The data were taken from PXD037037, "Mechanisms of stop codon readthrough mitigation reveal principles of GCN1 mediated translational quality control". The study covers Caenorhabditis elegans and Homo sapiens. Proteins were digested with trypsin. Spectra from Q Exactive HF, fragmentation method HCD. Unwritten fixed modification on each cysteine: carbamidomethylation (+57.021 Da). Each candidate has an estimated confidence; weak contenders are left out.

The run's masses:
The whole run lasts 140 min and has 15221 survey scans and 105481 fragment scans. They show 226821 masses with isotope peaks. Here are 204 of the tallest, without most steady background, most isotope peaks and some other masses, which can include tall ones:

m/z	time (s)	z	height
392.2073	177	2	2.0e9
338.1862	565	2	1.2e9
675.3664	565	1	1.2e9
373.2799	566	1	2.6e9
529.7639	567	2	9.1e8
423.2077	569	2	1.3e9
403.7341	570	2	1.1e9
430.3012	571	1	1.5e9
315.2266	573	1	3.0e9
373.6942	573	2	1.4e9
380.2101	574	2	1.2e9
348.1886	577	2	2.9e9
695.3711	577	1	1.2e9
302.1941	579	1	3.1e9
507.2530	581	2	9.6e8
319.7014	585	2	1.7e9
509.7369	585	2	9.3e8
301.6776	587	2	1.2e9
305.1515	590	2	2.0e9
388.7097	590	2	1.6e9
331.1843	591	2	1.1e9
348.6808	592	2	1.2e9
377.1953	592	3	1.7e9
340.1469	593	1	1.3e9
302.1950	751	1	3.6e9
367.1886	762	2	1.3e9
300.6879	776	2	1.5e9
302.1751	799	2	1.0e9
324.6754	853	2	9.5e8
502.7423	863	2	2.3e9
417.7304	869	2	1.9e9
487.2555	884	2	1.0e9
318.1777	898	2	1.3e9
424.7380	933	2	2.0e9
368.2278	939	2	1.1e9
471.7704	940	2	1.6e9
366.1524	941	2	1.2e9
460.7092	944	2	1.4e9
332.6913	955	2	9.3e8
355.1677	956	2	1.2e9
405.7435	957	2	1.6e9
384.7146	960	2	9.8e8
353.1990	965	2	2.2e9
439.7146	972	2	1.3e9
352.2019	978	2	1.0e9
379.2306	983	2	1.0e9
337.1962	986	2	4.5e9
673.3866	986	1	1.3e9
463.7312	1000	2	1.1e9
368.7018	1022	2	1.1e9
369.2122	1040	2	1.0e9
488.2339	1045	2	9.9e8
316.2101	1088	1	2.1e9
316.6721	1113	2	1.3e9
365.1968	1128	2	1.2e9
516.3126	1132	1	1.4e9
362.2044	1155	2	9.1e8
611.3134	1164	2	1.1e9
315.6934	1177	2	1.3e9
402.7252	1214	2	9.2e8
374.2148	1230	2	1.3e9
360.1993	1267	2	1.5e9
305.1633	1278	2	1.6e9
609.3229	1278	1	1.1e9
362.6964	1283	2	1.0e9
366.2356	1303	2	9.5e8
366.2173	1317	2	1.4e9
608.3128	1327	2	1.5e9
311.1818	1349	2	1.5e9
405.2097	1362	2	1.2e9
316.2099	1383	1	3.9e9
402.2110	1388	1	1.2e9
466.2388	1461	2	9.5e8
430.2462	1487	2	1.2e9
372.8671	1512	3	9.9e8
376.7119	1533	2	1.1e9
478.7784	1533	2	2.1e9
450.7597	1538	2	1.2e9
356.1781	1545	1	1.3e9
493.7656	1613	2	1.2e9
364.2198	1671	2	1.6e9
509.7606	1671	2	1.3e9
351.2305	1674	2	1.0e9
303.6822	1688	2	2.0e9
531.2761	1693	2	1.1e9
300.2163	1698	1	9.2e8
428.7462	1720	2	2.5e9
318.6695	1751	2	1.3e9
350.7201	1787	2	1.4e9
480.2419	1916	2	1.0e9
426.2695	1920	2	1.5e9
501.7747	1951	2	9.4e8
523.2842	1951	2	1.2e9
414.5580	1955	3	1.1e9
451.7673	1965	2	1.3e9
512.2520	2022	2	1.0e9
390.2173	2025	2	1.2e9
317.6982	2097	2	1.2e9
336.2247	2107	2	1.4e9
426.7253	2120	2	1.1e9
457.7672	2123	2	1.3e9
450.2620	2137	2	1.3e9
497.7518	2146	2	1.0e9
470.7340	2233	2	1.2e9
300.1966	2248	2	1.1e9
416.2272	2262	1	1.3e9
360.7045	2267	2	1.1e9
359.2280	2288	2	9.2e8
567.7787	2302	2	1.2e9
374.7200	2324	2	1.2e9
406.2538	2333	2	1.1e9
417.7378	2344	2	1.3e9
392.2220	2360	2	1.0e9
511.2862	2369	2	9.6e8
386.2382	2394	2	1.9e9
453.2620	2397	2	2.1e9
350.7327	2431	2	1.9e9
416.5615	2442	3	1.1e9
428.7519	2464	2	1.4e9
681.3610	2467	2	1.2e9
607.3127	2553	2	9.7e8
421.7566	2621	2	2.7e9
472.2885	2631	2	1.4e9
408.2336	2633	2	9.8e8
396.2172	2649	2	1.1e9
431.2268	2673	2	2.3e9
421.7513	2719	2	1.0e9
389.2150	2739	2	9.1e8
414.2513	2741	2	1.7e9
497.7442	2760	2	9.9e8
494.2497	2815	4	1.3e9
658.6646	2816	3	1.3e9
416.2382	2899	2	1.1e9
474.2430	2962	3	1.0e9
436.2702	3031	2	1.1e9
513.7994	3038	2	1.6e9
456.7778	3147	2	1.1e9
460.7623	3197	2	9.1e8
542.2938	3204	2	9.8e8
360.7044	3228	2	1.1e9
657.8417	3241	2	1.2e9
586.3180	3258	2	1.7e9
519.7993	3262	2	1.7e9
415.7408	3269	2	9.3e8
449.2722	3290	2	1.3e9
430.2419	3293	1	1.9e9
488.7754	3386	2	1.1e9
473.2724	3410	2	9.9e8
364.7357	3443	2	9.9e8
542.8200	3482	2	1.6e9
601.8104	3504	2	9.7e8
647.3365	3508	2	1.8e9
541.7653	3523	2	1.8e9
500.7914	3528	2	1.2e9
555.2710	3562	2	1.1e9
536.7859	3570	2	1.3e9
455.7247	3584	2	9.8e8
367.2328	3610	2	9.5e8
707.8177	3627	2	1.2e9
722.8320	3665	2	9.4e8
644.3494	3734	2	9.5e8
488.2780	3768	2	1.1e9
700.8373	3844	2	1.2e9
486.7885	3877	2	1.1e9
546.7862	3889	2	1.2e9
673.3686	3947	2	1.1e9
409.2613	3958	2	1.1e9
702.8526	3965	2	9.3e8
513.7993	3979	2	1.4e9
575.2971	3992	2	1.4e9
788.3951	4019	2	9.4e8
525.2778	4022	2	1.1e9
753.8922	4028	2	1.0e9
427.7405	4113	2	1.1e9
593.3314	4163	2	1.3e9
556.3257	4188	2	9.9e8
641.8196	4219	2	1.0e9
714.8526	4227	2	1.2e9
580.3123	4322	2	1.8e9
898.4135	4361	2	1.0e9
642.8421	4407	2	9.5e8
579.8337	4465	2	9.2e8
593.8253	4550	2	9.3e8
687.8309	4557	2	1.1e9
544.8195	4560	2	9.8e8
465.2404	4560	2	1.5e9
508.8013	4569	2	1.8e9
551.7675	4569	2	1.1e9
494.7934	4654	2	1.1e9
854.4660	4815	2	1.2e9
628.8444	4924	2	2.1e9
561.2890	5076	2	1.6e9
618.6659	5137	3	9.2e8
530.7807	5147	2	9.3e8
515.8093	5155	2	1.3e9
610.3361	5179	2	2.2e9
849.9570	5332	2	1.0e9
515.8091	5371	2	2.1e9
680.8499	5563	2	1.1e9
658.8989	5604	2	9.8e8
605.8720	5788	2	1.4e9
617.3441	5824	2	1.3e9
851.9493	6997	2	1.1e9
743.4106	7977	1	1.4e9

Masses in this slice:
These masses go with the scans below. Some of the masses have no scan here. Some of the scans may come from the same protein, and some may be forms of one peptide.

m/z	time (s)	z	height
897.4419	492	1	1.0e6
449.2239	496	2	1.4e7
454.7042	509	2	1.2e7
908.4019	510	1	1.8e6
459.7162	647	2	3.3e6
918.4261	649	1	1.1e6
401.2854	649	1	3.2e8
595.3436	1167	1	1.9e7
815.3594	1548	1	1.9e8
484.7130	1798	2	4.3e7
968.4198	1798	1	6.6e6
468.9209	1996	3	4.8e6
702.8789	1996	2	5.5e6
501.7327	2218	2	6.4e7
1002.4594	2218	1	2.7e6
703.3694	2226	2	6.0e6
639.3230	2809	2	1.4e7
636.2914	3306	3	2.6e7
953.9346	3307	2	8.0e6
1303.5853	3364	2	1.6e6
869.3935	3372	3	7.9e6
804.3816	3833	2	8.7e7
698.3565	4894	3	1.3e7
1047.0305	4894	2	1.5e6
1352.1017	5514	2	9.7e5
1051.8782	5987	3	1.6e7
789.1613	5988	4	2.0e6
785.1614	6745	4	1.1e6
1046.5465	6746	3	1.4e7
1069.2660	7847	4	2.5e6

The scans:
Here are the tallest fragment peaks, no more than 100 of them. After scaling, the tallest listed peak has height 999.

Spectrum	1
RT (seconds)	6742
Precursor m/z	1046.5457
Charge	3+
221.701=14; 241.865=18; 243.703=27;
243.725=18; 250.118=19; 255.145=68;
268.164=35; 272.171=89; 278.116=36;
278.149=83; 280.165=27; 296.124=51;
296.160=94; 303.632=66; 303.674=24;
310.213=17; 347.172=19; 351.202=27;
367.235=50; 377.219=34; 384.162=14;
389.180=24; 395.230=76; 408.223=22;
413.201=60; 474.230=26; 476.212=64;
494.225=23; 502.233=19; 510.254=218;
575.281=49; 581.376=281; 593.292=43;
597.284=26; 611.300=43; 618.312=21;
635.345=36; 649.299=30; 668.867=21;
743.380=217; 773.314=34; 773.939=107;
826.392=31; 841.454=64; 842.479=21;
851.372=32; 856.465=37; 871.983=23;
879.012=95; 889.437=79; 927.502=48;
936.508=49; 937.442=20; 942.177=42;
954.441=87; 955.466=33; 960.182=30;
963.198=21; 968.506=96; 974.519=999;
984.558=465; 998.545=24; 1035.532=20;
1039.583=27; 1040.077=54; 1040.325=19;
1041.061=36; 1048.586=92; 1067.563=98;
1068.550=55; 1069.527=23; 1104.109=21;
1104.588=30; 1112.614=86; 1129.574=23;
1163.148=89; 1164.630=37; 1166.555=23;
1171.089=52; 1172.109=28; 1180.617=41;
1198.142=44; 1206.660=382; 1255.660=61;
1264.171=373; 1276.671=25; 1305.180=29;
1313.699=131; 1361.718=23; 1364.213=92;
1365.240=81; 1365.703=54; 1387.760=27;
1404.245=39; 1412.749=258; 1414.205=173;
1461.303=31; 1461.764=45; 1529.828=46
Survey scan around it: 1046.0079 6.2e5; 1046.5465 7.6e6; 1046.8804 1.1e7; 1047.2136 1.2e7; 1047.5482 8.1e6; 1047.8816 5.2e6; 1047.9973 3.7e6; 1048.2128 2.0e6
Fragment annotation:
272.171  y(2)
581.376  y(5)
841.454  y(7)
1067.563  y(9)
1180.617  y(10)
668.867  y(11)^2
773.939  y(13)^2
879.012  y(15)^2
984.558  y(17)^2
1048.586  y(18)^2
1112.614  y(19)^2
1163.148  y(20)^2
1206.660  y(21)^2
1264.171  y(22)^2
1313.699  y(23)^2
1364.213  y(24)^2
1412.749  y(25)^2
1461.303  y(26)^2
974.519  y(26)^3
611.300  b(6)
255.145  y(2)-NH3
1529.828  y(13)-NH3
927.502  y(16)-NH3^2
1039.583  y(18)-H2O^2
1040.077  y(18)-NH3^2
1104.109  y(19)-NH3^2
1198.142  y(21)-NH3^2
1255.660  y(22)-NH3^2
1305.180  y(23)-NH3^2
1404.245  y(25)-NH3^2
296.124  b(3)-H2O
494.225  b(5)-H2O
593.292  b(6)-H2O
278.149  PPT-H2O internal
296.160  PPT internal
310.213  PLV internal
395.230  PPTV internal
413.201  PTVD internal
510.254  PPTVD internal
597.284  PPTVDS internal
Best hit: ESPPTVDSTQQPNPLPLRLPEMEPLVPR
Assignment confidence: 99%

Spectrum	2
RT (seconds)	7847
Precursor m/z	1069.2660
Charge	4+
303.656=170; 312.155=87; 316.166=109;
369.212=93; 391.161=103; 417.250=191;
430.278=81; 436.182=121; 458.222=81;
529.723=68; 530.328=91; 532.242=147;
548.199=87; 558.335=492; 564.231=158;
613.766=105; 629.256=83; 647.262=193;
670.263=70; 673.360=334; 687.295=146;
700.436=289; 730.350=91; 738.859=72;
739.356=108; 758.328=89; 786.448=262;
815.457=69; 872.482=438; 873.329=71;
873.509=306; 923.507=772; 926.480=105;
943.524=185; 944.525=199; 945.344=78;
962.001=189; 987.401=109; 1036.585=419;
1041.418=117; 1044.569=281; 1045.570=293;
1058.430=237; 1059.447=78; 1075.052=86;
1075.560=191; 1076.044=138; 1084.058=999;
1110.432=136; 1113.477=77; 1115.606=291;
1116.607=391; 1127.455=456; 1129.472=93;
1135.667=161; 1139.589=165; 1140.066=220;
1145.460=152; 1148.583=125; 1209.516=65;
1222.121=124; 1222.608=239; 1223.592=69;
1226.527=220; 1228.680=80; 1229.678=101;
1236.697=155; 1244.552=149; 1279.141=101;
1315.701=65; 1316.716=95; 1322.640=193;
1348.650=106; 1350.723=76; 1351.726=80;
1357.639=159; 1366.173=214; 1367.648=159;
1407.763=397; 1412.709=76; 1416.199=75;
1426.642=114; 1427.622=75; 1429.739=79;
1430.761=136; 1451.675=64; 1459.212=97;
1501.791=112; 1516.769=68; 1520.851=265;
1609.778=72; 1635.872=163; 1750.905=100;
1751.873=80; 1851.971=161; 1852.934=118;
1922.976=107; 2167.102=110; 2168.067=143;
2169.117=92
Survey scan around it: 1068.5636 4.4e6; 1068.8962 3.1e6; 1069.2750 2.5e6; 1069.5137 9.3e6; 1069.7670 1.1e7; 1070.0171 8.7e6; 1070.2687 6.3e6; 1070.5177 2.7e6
Fragment annotation:
430.278  y(4)
558.335  y(5)
673.360  y(6)
786.448  y(7)
923.507  y(8)
1036.585  y(9)
1135.667  y(10)
1236.697  y(11)
1350.723  y(12)
1407.763  y(13)
1520.851  y(14)
1635.872  y(15)
1750.905  y(16)
1851.971  y(17)
926.480  y(17)^2
1922.976  y(18)
962.001  y(18)^2
2167.102  y(20)
1084.058  y(20)^2
1148.583  y(21)^2
1222.121  y(22)^2
1279.141  y(23)^2
1322.640  y(24)^2
1366.173  y(25)^2
1459.212  y(27)^2
458.222  b(4)
687.295  b(6)
758.328  b(7)
987.401  b(9)
1058.430  b(10)
1145.460  b(11)
1244.552  b(12)
1357.639  b(13)
1075.052  y(20)-H2O^2
1075.560  y(20)-NH3^2
1139.589  y(21)-H2O^2
1140.066  y(21)-NH3^2
312.155  b(3)-H2O
670.263  b(6)-NH3
1041.418  b(10)-NH3
1127.455  b(11)-H2O
1226.527  b(12)-H2O
1426.642  b(14)-H2O
1427.622  b(14)-NH3
316.166  PFA internal
391.161  NFE internal
436.182  SSNF internal
532.242  PFATD internal
647.262  PFATDD internal
1351.726  y(12) iso1
Best hit: ISEQNDADNASVLSVSSNFEPFATDDLGNTVIHLDQALAR
Assignment confidence: 99%

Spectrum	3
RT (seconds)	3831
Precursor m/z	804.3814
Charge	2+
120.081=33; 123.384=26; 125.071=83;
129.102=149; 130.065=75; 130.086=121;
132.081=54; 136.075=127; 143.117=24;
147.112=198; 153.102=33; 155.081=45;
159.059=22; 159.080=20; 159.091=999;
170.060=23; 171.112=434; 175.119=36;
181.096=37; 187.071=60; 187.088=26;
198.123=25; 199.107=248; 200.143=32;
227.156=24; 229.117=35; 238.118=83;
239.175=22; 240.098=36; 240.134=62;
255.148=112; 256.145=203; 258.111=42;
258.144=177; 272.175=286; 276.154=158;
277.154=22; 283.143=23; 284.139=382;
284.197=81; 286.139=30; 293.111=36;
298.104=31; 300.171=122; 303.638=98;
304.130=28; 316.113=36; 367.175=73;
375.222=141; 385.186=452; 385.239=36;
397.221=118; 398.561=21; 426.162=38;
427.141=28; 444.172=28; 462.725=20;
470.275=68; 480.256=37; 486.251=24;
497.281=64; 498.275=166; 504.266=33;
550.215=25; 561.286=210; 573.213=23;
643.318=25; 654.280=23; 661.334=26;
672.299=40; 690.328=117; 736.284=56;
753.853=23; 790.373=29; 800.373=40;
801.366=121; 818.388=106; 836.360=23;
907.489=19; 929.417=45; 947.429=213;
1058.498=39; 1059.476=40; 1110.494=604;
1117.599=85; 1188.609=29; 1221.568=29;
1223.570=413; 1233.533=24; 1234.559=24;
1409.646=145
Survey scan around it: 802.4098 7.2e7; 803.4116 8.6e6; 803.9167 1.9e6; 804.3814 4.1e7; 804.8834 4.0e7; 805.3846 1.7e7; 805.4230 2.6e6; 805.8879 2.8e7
Fragment annotation:
147.112  y(1)
276.154  y(2)
375.222  y(3)
504.266  y(4)
561.286  y(5)
690.328  y(6)
818.388  y(7)
947.429  y(8)
1110.494  y(9)
1223.570  y(10)
1409.646  y(11)
753.853  y(12)^2
199.107  b(2)
385.186  b(3)
498.275  b(4)
661.334  b(5)
790.373  b(6)
1233.533  b(10)
129.102  y(1)-H2O
130.086  y(1)-NH3
258.144  y(2)-H2O
486.251  y(4)-H2O
800.373  y(7)-H2O
801.366  y(7)-NH3
929.417  y(8)-H2O
181.096  b(2)-H2O
367.175  b(3)-H2O
480.256  b(4)-H2O
643.318  b(5)-H2O
171.112  a(2)
470.275  a(4)
187.071  EG internal
229.117  EV internal
256.145  PW-CO internal
272.175  WL-CO internal
277.154  LY internal
284.139  PW internal
286.139  GEV internal
293.111  YE internal
298.104  EGE-H2O internal
300.171  WL internal
316.113  EGE internal
397.221  PWL internal
444.172  EQEG internal
550.215  YEQE internal
136.075  Y immonium
159.091  W immonium
Best hit: TPWLYEQEGEVEK
Assignment confidence: 99%

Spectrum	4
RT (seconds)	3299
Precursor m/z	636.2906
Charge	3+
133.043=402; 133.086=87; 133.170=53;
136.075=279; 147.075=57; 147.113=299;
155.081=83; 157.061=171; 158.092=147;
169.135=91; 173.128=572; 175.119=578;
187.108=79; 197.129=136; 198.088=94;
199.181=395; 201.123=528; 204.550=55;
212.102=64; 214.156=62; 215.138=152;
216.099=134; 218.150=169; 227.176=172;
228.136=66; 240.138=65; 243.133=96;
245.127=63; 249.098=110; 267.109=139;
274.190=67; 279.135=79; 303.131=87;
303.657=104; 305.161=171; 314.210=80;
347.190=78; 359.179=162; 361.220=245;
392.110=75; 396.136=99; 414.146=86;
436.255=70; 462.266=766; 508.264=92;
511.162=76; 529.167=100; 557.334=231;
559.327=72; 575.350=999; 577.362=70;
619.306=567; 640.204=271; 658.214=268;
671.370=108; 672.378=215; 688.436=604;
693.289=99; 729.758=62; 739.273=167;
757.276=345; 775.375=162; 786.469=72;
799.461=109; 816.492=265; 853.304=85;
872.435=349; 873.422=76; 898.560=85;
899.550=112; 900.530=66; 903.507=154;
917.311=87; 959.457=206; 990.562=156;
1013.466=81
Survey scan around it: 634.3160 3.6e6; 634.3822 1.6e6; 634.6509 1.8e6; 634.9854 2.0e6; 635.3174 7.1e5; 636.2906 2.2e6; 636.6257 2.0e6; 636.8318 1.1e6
Fragment annotation:
175.119  y(1)
274.190  y(2)
361.220  y(3)
462.266  y(4)
575.350  y(5)
688.436  y(6)
816.492  y(7)
990.562  y(9)
267.109  b(2)
414.146  b(3)
529.167  b(4)
658.214  b(5)
757.276  b(6)
917.311  b(7)
158.092  y(1)-NH3
557.334  y(5)-H2O
799.461  y(7)-NH3
249.098  b(2)-H2O
396.136  b(3)-H2O
511.162  b(4)-H2O
640.204  b(5)-H2O
739.273  b(6)-H2O
187.108  SV internal
197.129  LT-H2O internal
198.088  SQ-H2O internal
199.181  LL-CO internal
215.138  LT internal
216.099  SQ internal
227.176  LL internal
303.131  SSQ internal
392.110  M[Oxidation]DE internal
133.043  C(cam) immonium
Best hit: EHM[Oxidation]DEVCSSQLLTSVR
Assignment confidence: 99%
Further peaks fit a co-eluting peptide: SILSPGGSCGPIK (2+), giving y(1) 147.113, b(2) 201.123, b(3) 314.210, y(8) 775.375, y(9) 872.435, y(10) 959.457, b(11) 1013.466

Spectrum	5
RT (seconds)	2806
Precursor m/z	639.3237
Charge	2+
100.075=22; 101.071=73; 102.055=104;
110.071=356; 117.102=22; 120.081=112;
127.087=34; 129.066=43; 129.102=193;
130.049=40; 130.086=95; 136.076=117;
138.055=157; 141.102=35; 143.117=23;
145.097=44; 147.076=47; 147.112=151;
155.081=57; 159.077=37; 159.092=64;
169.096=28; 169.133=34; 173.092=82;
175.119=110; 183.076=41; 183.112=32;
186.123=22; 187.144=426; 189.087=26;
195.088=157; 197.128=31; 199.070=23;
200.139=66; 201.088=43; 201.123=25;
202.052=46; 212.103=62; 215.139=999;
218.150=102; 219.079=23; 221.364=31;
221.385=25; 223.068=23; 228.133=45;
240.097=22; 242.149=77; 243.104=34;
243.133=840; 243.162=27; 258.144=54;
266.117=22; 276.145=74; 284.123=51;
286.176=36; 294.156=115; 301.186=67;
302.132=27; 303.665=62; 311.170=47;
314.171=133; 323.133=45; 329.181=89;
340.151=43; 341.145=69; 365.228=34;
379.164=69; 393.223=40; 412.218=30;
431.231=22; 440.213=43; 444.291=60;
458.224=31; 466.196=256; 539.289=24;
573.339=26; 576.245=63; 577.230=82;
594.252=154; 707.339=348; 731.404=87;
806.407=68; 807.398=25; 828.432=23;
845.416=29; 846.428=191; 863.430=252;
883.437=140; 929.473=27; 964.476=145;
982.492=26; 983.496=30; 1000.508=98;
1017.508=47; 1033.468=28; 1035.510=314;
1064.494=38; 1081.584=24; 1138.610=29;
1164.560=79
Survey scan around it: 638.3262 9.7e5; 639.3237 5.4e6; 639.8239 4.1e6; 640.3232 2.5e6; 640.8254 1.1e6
Fragment annotation: none
Best hit: unknown

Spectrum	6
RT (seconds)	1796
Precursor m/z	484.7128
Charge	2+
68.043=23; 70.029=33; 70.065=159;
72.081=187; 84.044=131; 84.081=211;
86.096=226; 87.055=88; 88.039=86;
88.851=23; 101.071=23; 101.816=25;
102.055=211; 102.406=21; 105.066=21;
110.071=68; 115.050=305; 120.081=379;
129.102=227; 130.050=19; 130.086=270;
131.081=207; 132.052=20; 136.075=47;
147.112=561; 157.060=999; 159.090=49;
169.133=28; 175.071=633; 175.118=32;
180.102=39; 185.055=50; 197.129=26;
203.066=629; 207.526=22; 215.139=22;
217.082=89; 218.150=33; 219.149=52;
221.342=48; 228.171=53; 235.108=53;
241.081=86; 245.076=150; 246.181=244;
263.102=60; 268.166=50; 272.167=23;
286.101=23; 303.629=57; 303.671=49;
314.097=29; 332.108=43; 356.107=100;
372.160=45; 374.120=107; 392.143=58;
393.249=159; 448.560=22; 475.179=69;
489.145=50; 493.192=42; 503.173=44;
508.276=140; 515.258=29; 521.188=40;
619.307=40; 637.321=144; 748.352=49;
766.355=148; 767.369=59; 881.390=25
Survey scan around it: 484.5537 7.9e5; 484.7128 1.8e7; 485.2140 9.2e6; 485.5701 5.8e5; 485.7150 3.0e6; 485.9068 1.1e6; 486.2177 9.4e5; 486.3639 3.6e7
Fragment annotation:
147.112  y(1)
246.181  y(2)
393.249  y(3)
508.276  y(4)
637.321  y(5)
766.355  y(6)
881.390  y(7)
203.066  b(2)
332.108  b(3)
129.102  y(1)-H2O
130.086  y(1)-NH3
228.171  y(2)-H2O
619.307  y(5)-H2O
748.352  y(6)-H2O
185.055  b(2)-H2O
314.097  b(3)-H2O
175.071  a(2)
217.082  DE-CO internal
235.108  DF-CO internal
245.076  DE internal
263.102  DF internal
356.107  DEE-H2O internal
374.120  DEE internal
392.143  EDF internal
489.145  DEED internal
521.188  EEDF internal
72.081  V immonium
84.044  E-H2O immonium
84.081  K-NH3 immonium
88.039  D immonium
102.055  E immonium
120.081  F immonium
Best hit: SDEEDFVK
Assignment confidence: 99%

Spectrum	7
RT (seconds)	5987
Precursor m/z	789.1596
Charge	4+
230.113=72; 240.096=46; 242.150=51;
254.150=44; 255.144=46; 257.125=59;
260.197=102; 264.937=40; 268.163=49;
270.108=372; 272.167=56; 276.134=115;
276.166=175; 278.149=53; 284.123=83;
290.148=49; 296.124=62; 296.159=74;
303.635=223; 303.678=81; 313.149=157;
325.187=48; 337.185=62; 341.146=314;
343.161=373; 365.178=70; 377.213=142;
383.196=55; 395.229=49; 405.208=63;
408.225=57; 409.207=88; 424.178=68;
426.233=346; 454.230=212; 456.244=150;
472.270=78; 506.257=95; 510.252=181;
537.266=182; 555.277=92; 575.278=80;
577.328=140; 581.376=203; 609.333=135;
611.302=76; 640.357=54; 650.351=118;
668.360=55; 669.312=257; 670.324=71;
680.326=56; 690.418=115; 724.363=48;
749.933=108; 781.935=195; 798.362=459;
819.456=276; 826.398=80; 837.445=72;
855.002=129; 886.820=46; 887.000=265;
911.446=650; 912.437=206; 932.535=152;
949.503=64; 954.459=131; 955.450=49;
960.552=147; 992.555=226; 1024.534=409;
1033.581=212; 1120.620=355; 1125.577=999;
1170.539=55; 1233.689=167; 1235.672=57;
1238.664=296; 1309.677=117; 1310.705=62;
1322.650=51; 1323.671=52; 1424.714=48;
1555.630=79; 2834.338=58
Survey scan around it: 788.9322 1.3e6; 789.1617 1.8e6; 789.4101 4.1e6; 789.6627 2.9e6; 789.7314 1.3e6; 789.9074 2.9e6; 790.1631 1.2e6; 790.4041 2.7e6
Compared with scan 1, the neutral mass is about 15.99 Da heavier. The peaks in common include scan 1's b(6), y(2) and y(5). Moved by the same mass, divided by the ion's charge: that scan's y(13)^2 to 781.935, y(15)^2 to 887.000, y(17)^2 to 992.555, y(19)^2 to 1120.620.
Fragment annotation:
272.167  y(2)
581.376  y(5)
781.935  y(13)^2
887.000  y(15)^2
992.555  y(17)^2
1120.620  y(19)^2
611.302  b(6)
1170.539  b(11)
255.144  y(2)-NH3
668.360  y(11)-NH3^2
855.002  y(15)-CH4SO^2
960.552  y(17)-CH4SO^2
296.124  b(3)-H2O
Best hit: ESPPTVDSTQQPNPLPLRLPEM[Oxidation]EPLVPR
Assignment confidence: 90%
Further peaks fit a co-eluting peptide: GPDALTLLEYTETR (2+), giving b(3) 270.108, y(2) 276.166, b(4) 341.146, y(3) 405.208, b(5) 454.230, y(4) 506.257, b(6) 555.277, y(6) 798.362, y(7) 911.446, y(8) 1024.534, y(9) 1125.577, y(10) 1238.664

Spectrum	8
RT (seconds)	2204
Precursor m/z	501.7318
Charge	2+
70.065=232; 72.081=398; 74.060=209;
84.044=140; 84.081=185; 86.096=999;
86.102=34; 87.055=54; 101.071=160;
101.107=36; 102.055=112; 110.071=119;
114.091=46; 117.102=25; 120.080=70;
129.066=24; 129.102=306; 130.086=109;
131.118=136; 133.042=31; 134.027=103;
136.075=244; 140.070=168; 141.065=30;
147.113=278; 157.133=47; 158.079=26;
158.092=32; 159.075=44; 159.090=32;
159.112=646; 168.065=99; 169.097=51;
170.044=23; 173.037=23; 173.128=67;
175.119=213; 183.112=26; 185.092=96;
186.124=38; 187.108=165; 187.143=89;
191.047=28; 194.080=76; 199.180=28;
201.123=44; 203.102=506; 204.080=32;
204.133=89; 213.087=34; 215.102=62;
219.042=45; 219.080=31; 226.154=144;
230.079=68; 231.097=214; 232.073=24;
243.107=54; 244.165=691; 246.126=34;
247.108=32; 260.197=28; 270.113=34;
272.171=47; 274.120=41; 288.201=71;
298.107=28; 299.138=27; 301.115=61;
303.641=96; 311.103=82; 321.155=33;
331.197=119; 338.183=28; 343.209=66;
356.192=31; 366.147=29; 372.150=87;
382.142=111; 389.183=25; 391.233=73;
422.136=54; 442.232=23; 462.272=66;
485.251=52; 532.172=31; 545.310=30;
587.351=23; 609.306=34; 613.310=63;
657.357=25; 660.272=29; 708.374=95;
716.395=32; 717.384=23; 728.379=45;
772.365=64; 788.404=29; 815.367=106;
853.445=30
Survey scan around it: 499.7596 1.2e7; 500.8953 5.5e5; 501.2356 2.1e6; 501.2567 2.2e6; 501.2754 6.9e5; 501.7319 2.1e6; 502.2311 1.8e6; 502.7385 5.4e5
Fragment annotation:
147.113  y(1)
244.165  y(2)
391.233  y(3)
462.272  y(4)
609.306  y(5)
772.365  y(6)
231.097  b(2)
129.102  y(1)-H2O
130.086  y(1)-NH3
226.154  y(2)-H2O
545.310  y(5)-CH4SO
708.374  y(6)-CH4SO
213.087  b(2)-H2O
74.060  a(1)
203.102  a(2)
366.147  M[Oxidation]AF internal
382.142  YM[Oxidation]A internal
70.065  P immonium
84.044  E-H2O immonium
84.081  K-NH3 immonium
101.107  K immonium
102.055  E immonium
120.080  F immonium
136.075  Y immonium
Best hit: TEYM[Oxidation]AFPK
Assignment confidence: 99%

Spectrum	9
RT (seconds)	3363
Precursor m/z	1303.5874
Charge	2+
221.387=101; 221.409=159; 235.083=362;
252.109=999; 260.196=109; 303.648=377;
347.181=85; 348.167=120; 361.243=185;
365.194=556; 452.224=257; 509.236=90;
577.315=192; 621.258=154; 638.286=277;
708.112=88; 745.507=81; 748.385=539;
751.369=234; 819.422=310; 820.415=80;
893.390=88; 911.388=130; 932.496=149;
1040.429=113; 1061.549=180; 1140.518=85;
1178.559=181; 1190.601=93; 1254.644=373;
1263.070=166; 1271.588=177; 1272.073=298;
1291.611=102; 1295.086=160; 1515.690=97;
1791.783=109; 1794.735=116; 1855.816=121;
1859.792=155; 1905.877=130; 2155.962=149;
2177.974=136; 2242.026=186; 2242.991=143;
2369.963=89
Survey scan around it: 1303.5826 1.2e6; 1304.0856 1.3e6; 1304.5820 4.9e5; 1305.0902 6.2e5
Fragment annotation:
260.196  y(2)
361.243  y(3)
577.315  y(5)
748.385  y(7)
819.422  y(8)
932.496  y(9)
1061.549  y(10)
1190.601  y(11)
1855.816  y(16)
2242.026  y(20)
252.109  b(2)
365.194  b(3)
452.224  b(4)
638.286  b(6)
751.369  b(7)
911.388  b(8)
1040.429  b(9)
2177.974  y(20)-CH4SO
235.083  b(2)-NH3
347.181  b(3)-H2O
348.167  b(3)-NH3
621.258  b(6)-NH3
893.390  b(8)-H2O
1271.588  precursor-CH4SO^2
1295.086  precursor-NH3^2
Best hit: NHLSGEICEM[Oxidation]QTEELAGNSETLK
Assignment confidence: 99%

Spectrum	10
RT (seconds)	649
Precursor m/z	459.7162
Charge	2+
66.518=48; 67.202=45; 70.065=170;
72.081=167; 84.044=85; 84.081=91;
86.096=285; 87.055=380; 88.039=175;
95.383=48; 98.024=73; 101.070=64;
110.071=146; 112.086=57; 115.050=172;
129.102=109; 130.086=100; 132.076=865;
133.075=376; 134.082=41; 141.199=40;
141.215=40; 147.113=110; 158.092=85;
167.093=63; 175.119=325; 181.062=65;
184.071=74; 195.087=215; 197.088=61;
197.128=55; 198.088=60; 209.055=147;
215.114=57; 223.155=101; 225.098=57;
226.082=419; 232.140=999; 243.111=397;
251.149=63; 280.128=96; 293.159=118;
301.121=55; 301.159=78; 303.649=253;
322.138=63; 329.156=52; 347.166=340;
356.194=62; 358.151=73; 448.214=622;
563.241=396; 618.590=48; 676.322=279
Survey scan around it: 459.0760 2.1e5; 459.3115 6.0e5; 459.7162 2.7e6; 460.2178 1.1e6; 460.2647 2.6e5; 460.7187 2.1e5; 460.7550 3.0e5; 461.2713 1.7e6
Fragment annotation:
175.119  y(1)
232.140  y(2)
347.166  y(3)
448.214  y(4)
563.241  y(5)
676.322  y(6)
243.111  b(2)
356.194  b(3)
158.092  y(1)-NH3
329.156  y(3)-H2O
225.098  b(2)-H2O
226.082  b(2)-NH3
87.055  a(1)
215.114  a(2)
84.044  Q-NH3 immonium
86.096  L/I immonium
88.039  D immonium
101.070  Q immonium
112.086  R-NH3 immonium
Best hit: NQLDTN[Deamidated]GR
Assignment confidence: 99%

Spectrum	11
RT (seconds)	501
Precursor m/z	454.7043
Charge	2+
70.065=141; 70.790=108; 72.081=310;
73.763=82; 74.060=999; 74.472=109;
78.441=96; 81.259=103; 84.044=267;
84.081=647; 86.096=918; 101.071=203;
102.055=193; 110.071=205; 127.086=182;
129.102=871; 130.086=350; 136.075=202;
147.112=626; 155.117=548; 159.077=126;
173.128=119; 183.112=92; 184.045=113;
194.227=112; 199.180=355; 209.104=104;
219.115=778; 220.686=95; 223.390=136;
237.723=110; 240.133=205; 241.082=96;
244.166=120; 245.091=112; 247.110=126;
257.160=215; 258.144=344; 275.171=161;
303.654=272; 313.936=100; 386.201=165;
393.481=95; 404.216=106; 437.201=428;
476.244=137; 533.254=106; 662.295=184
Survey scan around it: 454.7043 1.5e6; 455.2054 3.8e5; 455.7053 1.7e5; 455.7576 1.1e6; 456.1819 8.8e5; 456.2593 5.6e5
Fragment annotation:
147.112  y(1)
275.171  y(2)
404.216  y(3)
533.254  y(4)
662.295  y(5)
247.110  b(2)
129.102  y(1)-H2O
130.086  y(1)-NH3
257.160  y(2)-H2O
258.144  y(2)-NH3
386.201  y(3)-H2O
183.112  b(2)-CH4SO
219.115  a(2)
72.081  V immonium
84.044  E-H2O immonium
84.081  K-NH3 immonium
101.071  Q immonium
102.055  E immonium
Best hit: M[Oxidation]VEEEQK
Assignment confidence: 99%

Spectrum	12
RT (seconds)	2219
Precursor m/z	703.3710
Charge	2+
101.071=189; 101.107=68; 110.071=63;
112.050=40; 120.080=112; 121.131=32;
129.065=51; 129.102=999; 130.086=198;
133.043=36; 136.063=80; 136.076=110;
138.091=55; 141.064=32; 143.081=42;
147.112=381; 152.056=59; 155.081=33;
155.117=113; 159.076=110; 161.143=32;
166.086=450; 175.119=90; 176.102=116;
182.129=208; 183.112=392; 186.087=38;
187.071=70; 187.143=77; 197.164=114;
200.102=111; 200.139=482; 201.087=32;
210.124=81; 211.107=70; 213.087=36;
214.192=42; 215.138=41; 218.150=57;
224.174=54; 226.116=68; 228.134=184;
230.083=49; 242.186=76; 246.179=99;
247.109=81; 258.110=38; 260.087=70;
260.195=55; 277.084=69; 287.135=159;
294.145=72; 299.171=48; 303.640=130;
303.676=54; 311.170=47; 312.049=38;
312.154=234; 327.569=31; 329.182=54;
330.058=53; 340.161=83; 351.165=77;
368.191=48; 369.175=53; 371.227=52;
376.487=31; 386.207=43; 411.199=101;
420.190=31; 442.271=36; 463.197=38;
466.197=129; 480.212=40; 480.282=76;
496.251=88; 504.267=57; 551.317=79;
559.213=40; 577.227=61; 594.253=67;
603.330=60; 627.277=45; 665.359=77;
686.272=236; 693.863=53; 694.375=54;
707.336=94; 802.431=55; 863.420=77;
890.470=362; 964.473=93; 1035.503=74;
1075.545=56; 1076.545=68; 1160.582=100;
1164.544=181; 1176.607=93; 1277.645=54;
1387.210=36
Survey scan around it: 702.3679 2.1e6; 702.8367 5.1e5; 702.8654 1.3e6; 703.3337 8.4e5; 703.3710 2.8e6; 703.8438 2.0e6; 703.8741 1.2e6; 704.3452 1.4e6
Fragment annotation: none
Best hit: unknown

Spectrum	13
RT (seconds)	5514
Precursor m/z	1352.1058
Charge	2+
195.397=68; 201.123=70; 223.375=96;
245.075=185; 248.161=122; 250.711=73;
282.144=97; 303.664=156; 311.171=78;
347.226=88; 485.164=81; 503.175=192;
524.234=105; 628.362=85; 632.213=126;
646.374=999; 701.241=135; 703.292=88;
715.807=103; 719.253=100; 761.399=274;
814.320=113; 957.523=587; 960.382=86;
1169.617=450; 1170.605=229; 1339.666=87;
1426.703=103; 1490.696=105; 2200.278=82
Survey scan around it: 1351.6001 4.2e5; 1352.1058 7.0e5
Fragment annotation:
248.161  y(2)
347.226  y(3)
646.374  y(6)
761.399  y(7)
957.523  y(9)
1169.617  y(11)
1490.696  y(14)
628.362  y(6)-H2O
1339.666  y(13)-CH4SO
1426.703  y(14)-CH4SO
503.175  b(4)-NH3
632.213  b(5)-NH3
719.253  b(6)-NH3
960.382  b(8)-H2O
201.123  SL internal
245.075  DE internal
524.234  PDPVD internal
Best hit: QFDEESLESFSSM[Oxidation]PDPVDPTTVTK with an M+1 precursor
Assignment confidence: 90%

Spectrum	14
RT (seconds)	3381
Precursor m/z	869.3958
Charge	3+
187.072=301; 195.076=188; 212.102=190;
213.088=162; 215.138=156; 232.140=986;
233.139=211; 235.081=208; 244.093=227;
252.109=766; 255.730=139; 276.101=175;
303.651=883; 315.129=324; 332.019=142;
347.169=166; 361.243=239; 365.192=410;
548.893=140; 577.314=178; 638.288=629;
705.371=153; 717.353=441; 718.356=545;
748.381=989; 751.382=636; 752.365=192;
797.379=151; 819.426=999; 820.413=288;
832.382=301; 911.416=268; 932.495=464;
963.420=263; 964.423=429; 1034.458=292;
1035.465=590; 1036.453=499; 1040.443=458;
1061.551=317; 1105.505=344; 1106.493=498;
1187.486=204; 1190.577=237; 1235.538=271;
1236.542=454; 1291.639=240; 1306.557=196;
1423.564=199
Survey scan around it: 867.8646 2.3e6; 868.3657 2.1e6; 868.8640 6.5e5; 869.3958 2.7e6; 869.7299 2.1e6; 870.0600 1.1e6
Same neutral mass as scan 9, at another charge and at about the same time. The peaks in common include scan 9's b(9), y(3), y(5), y(7), y(8), y(9), y(10) and y(11).
Fragment annotation:
361.243  y(3)
577.314  y(5)
748.381  y(7)
819.426  y(8)
932.495  y(9)
1061.551  y(10)
1190.577  y(11)
1291.639  y(12)
252.109  b(2)
365.192  b(3)
638.288  b(6)
751.382  b(7)
911.416  b(8)
1040.443  b(9)
1187.486  b(10)
235.081  b(2)-NH3
215.138  TL internal
276.101  M[Oxidation]Q internal
Best hit: NHLSGEICEM[Oxidation]QTEELAGNSETLK
Assignment confidence: 99%
Further peaks fit a co-eluting peptide: DAQDAEAAMDGAELDGR (2+), giving b(2) 187.072, y(2) 232.140, b(3) 315.129, y(3) 347.169, y(7) 717.353, y(8) 832.382, y(9) 963.420, y(10) 1034.458

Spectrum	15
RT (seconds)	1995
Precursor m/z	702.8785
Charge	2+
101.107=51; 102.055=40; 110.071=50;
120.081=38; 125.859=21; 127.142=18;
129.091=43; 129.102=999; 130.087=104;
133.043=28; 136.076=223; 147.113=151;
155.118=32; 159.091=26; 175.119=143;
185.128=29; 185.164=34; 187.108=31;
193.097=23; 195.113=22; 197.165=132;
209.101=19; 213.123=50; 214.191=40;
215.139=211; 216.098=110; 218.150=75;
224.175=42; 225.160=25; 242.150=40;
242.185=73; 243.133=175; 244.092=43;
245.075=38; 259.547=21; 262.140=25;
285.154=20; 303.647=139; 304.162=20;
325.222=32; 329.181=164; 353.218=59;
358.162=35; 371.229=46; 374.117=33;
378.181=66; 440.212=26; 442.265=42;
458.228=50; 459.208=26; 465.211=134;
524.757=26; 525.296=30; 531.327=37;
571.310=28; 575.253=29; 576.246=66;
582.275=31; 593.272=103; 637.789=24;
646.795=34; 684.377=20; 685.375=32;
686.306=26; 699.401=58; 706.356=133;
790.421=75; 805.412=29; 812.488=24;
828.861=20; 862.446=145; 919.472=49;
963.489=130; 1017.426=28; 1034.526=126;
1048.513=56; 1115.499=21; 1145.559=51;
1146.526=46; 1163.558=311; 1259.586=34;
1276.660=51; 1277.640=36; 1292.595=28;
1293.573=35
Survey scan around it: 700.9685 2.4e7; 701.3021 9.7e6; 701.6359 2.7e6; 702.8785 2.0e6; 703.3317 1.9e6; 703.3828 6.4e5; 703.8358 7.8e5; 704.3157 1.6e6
Fragment annotation:
147.113  y(1)
218.150  y(2)
378.181  y(3)
465.211  y(4)
593.272  y(5)
706.356  y(6)
805.412  y(7)
862.446  y(8)
963.489  y(9)
1034.526  y(10)
1163.558  y(11)
1276.660  y(12)
242.185  b(2)
371.229  b(3)
442.265  b(4)
699.401  b(7)
812.488  b(8)
129.102  y(1)-H2O
130.087  y(1)-NH3
575.253  y(5)-H2O
576.246  y(5)-NH3
1145.559  y(11)-H2O
224.175  b(2)-H2O
225.160  b(2)-NH3
353.218  b(3)-H2O
525.296  b(5)-H2O
101.107  a(1)
214.191  a(2)
329.181  IQS internal
102.055  E immonium
133.043  C(cam) immonium
Best hit: KIEATGVIQSCAK
Assignment confidence: 99%
Further peaks fit a co-eluting peptide: IEDEECVRLDK (2+), giving b(2) 243.133, y(2) 262.140, b(3) 358.162, y(4) 531.327, y(6) 790.421, y(8) 1048.513

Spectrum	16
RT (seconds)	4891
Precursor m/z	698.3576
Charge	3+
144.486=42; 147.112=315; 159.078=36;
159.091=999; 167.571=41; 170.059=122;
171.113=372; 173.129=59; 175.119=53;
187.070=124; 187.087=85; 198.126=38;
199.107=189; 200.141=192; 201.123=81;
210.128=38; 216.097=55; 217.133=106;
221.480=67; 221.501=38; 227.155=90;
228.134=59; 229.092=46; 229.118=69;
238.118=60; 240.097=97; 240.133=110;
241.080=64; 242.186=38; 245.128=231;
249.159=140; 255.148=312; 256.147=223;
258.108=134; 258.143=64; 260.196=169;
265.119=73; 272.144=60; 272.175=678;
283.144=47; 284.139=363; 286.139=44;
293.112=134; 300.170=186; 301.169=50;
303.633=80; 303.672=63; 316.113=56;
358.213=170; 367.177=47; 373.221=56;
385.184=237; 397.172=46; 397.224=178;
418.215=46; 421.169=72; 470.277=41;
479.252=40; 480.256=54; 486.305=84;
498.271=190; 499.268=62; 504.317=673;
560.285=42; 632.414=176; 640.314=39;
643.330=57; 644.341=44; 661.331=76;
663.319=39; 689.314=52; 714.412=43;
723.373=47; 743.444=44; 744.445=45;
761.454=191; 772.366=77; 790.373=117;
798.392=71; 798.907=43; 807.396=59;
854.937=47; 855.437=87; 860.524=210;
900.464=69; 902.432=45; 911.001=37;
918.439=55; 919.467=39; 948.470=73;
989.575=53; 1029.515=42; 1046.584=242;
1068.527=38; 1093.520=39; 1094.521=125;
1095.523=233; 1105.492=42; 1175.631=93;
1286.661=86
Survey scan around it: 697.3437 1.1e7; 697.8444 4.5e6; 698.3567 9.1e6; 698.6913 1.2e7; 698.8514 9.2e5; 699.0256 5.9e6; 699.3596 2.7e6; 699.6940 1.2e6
Relative to scan 3, this peptide measures about 485.30 Da heavier. The peaks in common include scan 3's b(2), b(3), b(4), b(5), b(6) and y(1). Shifted by that mass: scan 3's y(2) to 761.454 (y(6) here), y(3) to 860.524 (y(7) here), y(4) to 989.575 (y(8) here), y(5) to 1046.584 (y(9) here), y(6) to 1175.631 (y(10) here).
Fragment annotation:
147.112  y(1)
260.196  y(2)
504.317  y(4)
632.414  y(5)
761.454  y(6)
860.524  y(7)
989.575  y(8)
1046.584  y(9)
1175.631  y(10)
798.392  y(13)^2
854.937  y(14)^2
199.107  b(2)
385.184  b(3)
498.271  b(4)
661.331  b(5)
790.373  b(6)
918.439  b(7)
242.186  y(2)-H2O
486.305  y(4)-H2O
743.444  y(6)-H2O
1286.661  y(11)-NH3
367.177  b(3)-H2O
480.256  b(4)-H2O
643.330  b(5)-H2O
772.366  b(6)-H2O
171.113  a(2)
470.277  a(4)
187.070  EG internal
201.123  EV-CO internal
217.133  PF-CO internal
229.118  EV internal
240.097  EQ-H2O internal
240.133  EK-H2O internal
245.128  PF internal
258.108  EQ internal
258.143  EK internal
265.119  YE-CO internal
272.175  WL-CO internal
284.139  PW internal
286.139  GEV internal
293.112  YE internal
300.170  WL internal
316.113  EGE internal
358.213  PFI internal
373.221  KPF internal
397.224  PWL internal
421.169  YEQ internal
560.285  PWLY internal
159.091  W immonium
855.437  y(14)^2 iso1
Best hit: TPWLYEQEGEVEKPFIK
Assignment confidence: 99%

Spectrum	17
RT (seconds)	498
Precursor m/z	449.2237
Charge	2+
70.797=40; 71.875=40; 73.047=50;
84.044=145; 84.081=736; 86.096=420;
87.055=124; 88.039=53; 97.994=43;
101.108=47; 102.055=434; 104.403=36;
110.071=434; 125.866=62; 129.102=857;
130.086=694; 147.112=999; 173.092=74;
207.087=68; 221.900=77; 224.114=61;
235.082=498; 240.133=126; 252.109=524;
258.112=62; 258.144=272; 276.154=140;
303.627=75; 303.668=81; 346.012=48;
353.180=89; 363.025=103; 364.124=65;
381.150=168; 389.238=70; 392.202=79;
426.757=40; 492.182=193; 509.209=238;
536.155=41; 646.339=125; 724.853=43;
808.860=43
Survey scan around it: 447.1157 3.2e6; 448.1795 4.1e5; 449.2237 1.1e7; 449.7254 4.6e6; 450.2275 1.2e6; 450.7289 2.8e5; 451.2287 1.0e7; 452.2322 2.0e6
Fragment annotation:
147.112  y(1)
276.154  y(2)
389.238  y(3)
646.339  y(5)
392.202  y(6)^2
252.109  b(2)
381.150  b(3)
509.209  b(4)
129.102  y(1)-H2O
130.086  y(1)-NH3
258.144  y(2)-H2O
235.082  b(2)-NH3
364.124  b(3)-NH3
492.182  b(4)-NH3
87.055  a(1)
224.114  a(2)
84.044  E-H2O immonium
84.081  K-NH3 immonium
86.096  L/I immonium
101.108  K immonium
102.055  E immonium
110.071  H immonium
Best hit: NHEQLEK
Assignment confidence: 99%

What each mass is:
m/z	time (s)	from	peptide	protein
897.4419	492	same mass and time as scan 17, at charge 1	NHEQLEK	PCM1
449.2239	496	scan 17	NHEQLEK	PCM1
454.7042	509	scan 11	M[Oxidation]VEEEQK	PCM1
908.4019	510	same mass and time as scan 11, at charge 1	M[Oxidation]VEEEQK	PCM1
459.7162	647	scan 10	NQLDTN[Deamidated]GR	PCM1
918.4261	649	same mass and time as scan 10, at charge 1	NQLDTN[Deamidated]GR	PCM1
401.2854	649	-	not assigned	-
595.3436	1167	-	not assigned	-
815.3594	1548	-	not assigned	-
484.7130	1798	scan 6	SDEEDFVK	PCM1
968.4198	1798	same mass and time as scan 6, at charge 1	SDEEDFVK	PCM1
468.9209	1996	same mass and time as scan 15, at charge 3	KIEATGVIQSCAK	PCM1
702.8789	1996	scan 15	KIEATGVIQSCAK	PCM1
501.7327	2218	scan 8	TEYM[Oxidation]AFPK	PCM1
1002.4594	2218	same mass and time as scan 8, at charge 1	TEYM[Oxidation]AFPK	PCM1
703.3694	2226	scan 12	not assigned	-
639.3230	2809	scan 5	not assigned	-
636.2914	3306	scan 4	EHM[Oxidation]DEVCSSQLLTSVR	PCM1
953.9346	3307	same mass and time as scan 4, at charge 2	EHM[Oxidation]DEVCSSQLLTSVR	PCM1
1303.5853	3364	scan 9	NHLSGEICEM[Oxidation]QTEELAGNSETLK	PCM1
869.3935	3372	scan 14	NHLSGEICEM[Oxidation]QTEELAGNSETLK	PCM1
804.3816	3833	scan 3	TPWLYEQEGEVEK	PCM1
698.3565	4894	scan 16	TPWLYEQEGEVEKPFIK	PCM1
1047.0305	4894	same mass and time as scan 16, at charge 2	TPWLYEQEGEVEKPFIK	PCM1
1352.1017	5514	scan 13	QFDEESLESFSSM[Oxidation]PDPVDPTTVTK with an M+1 precursor	PCM1
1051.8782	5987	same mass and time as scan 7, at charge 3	ESPPTVDSTQQPNPLPLRLPEM[Oxidation]EPLVPR	PCM1
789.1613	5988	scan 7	ESPPTVDSTQQPNPLPLRLPEM[Oxidation]EPLVPR	PCM1
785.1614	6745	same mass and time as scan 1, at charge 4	ESPPTVDSTQQPNPLPLRLPEMEPLVPR	PCM1
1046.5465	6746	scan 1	ESPPTVDSTQQPNPLPLRLPEMEPLVPR	PCM1
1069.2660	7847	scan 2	ISEQNDADNASVLSVSSNFEPFATDDLGNTVIHLDQALAR	PCM1

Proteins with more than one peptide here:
- Scans 1, 2, 3, 4, 6, 7, 8, 9, 10, 11, 13, 14, 15, 16 and 17: 13 peptides of Pericentriolar material 1 protein (PCM1, Q15154, Homo sapiens). These scans cover residues 1174-1181, 1209-1225, 1242-1249, 1252-1275, 1351-1357, 1484-1523, 1610-1625, 1707-1719, 1890-1917, 1958-1965 and 1985-2014 of its 2024 residues.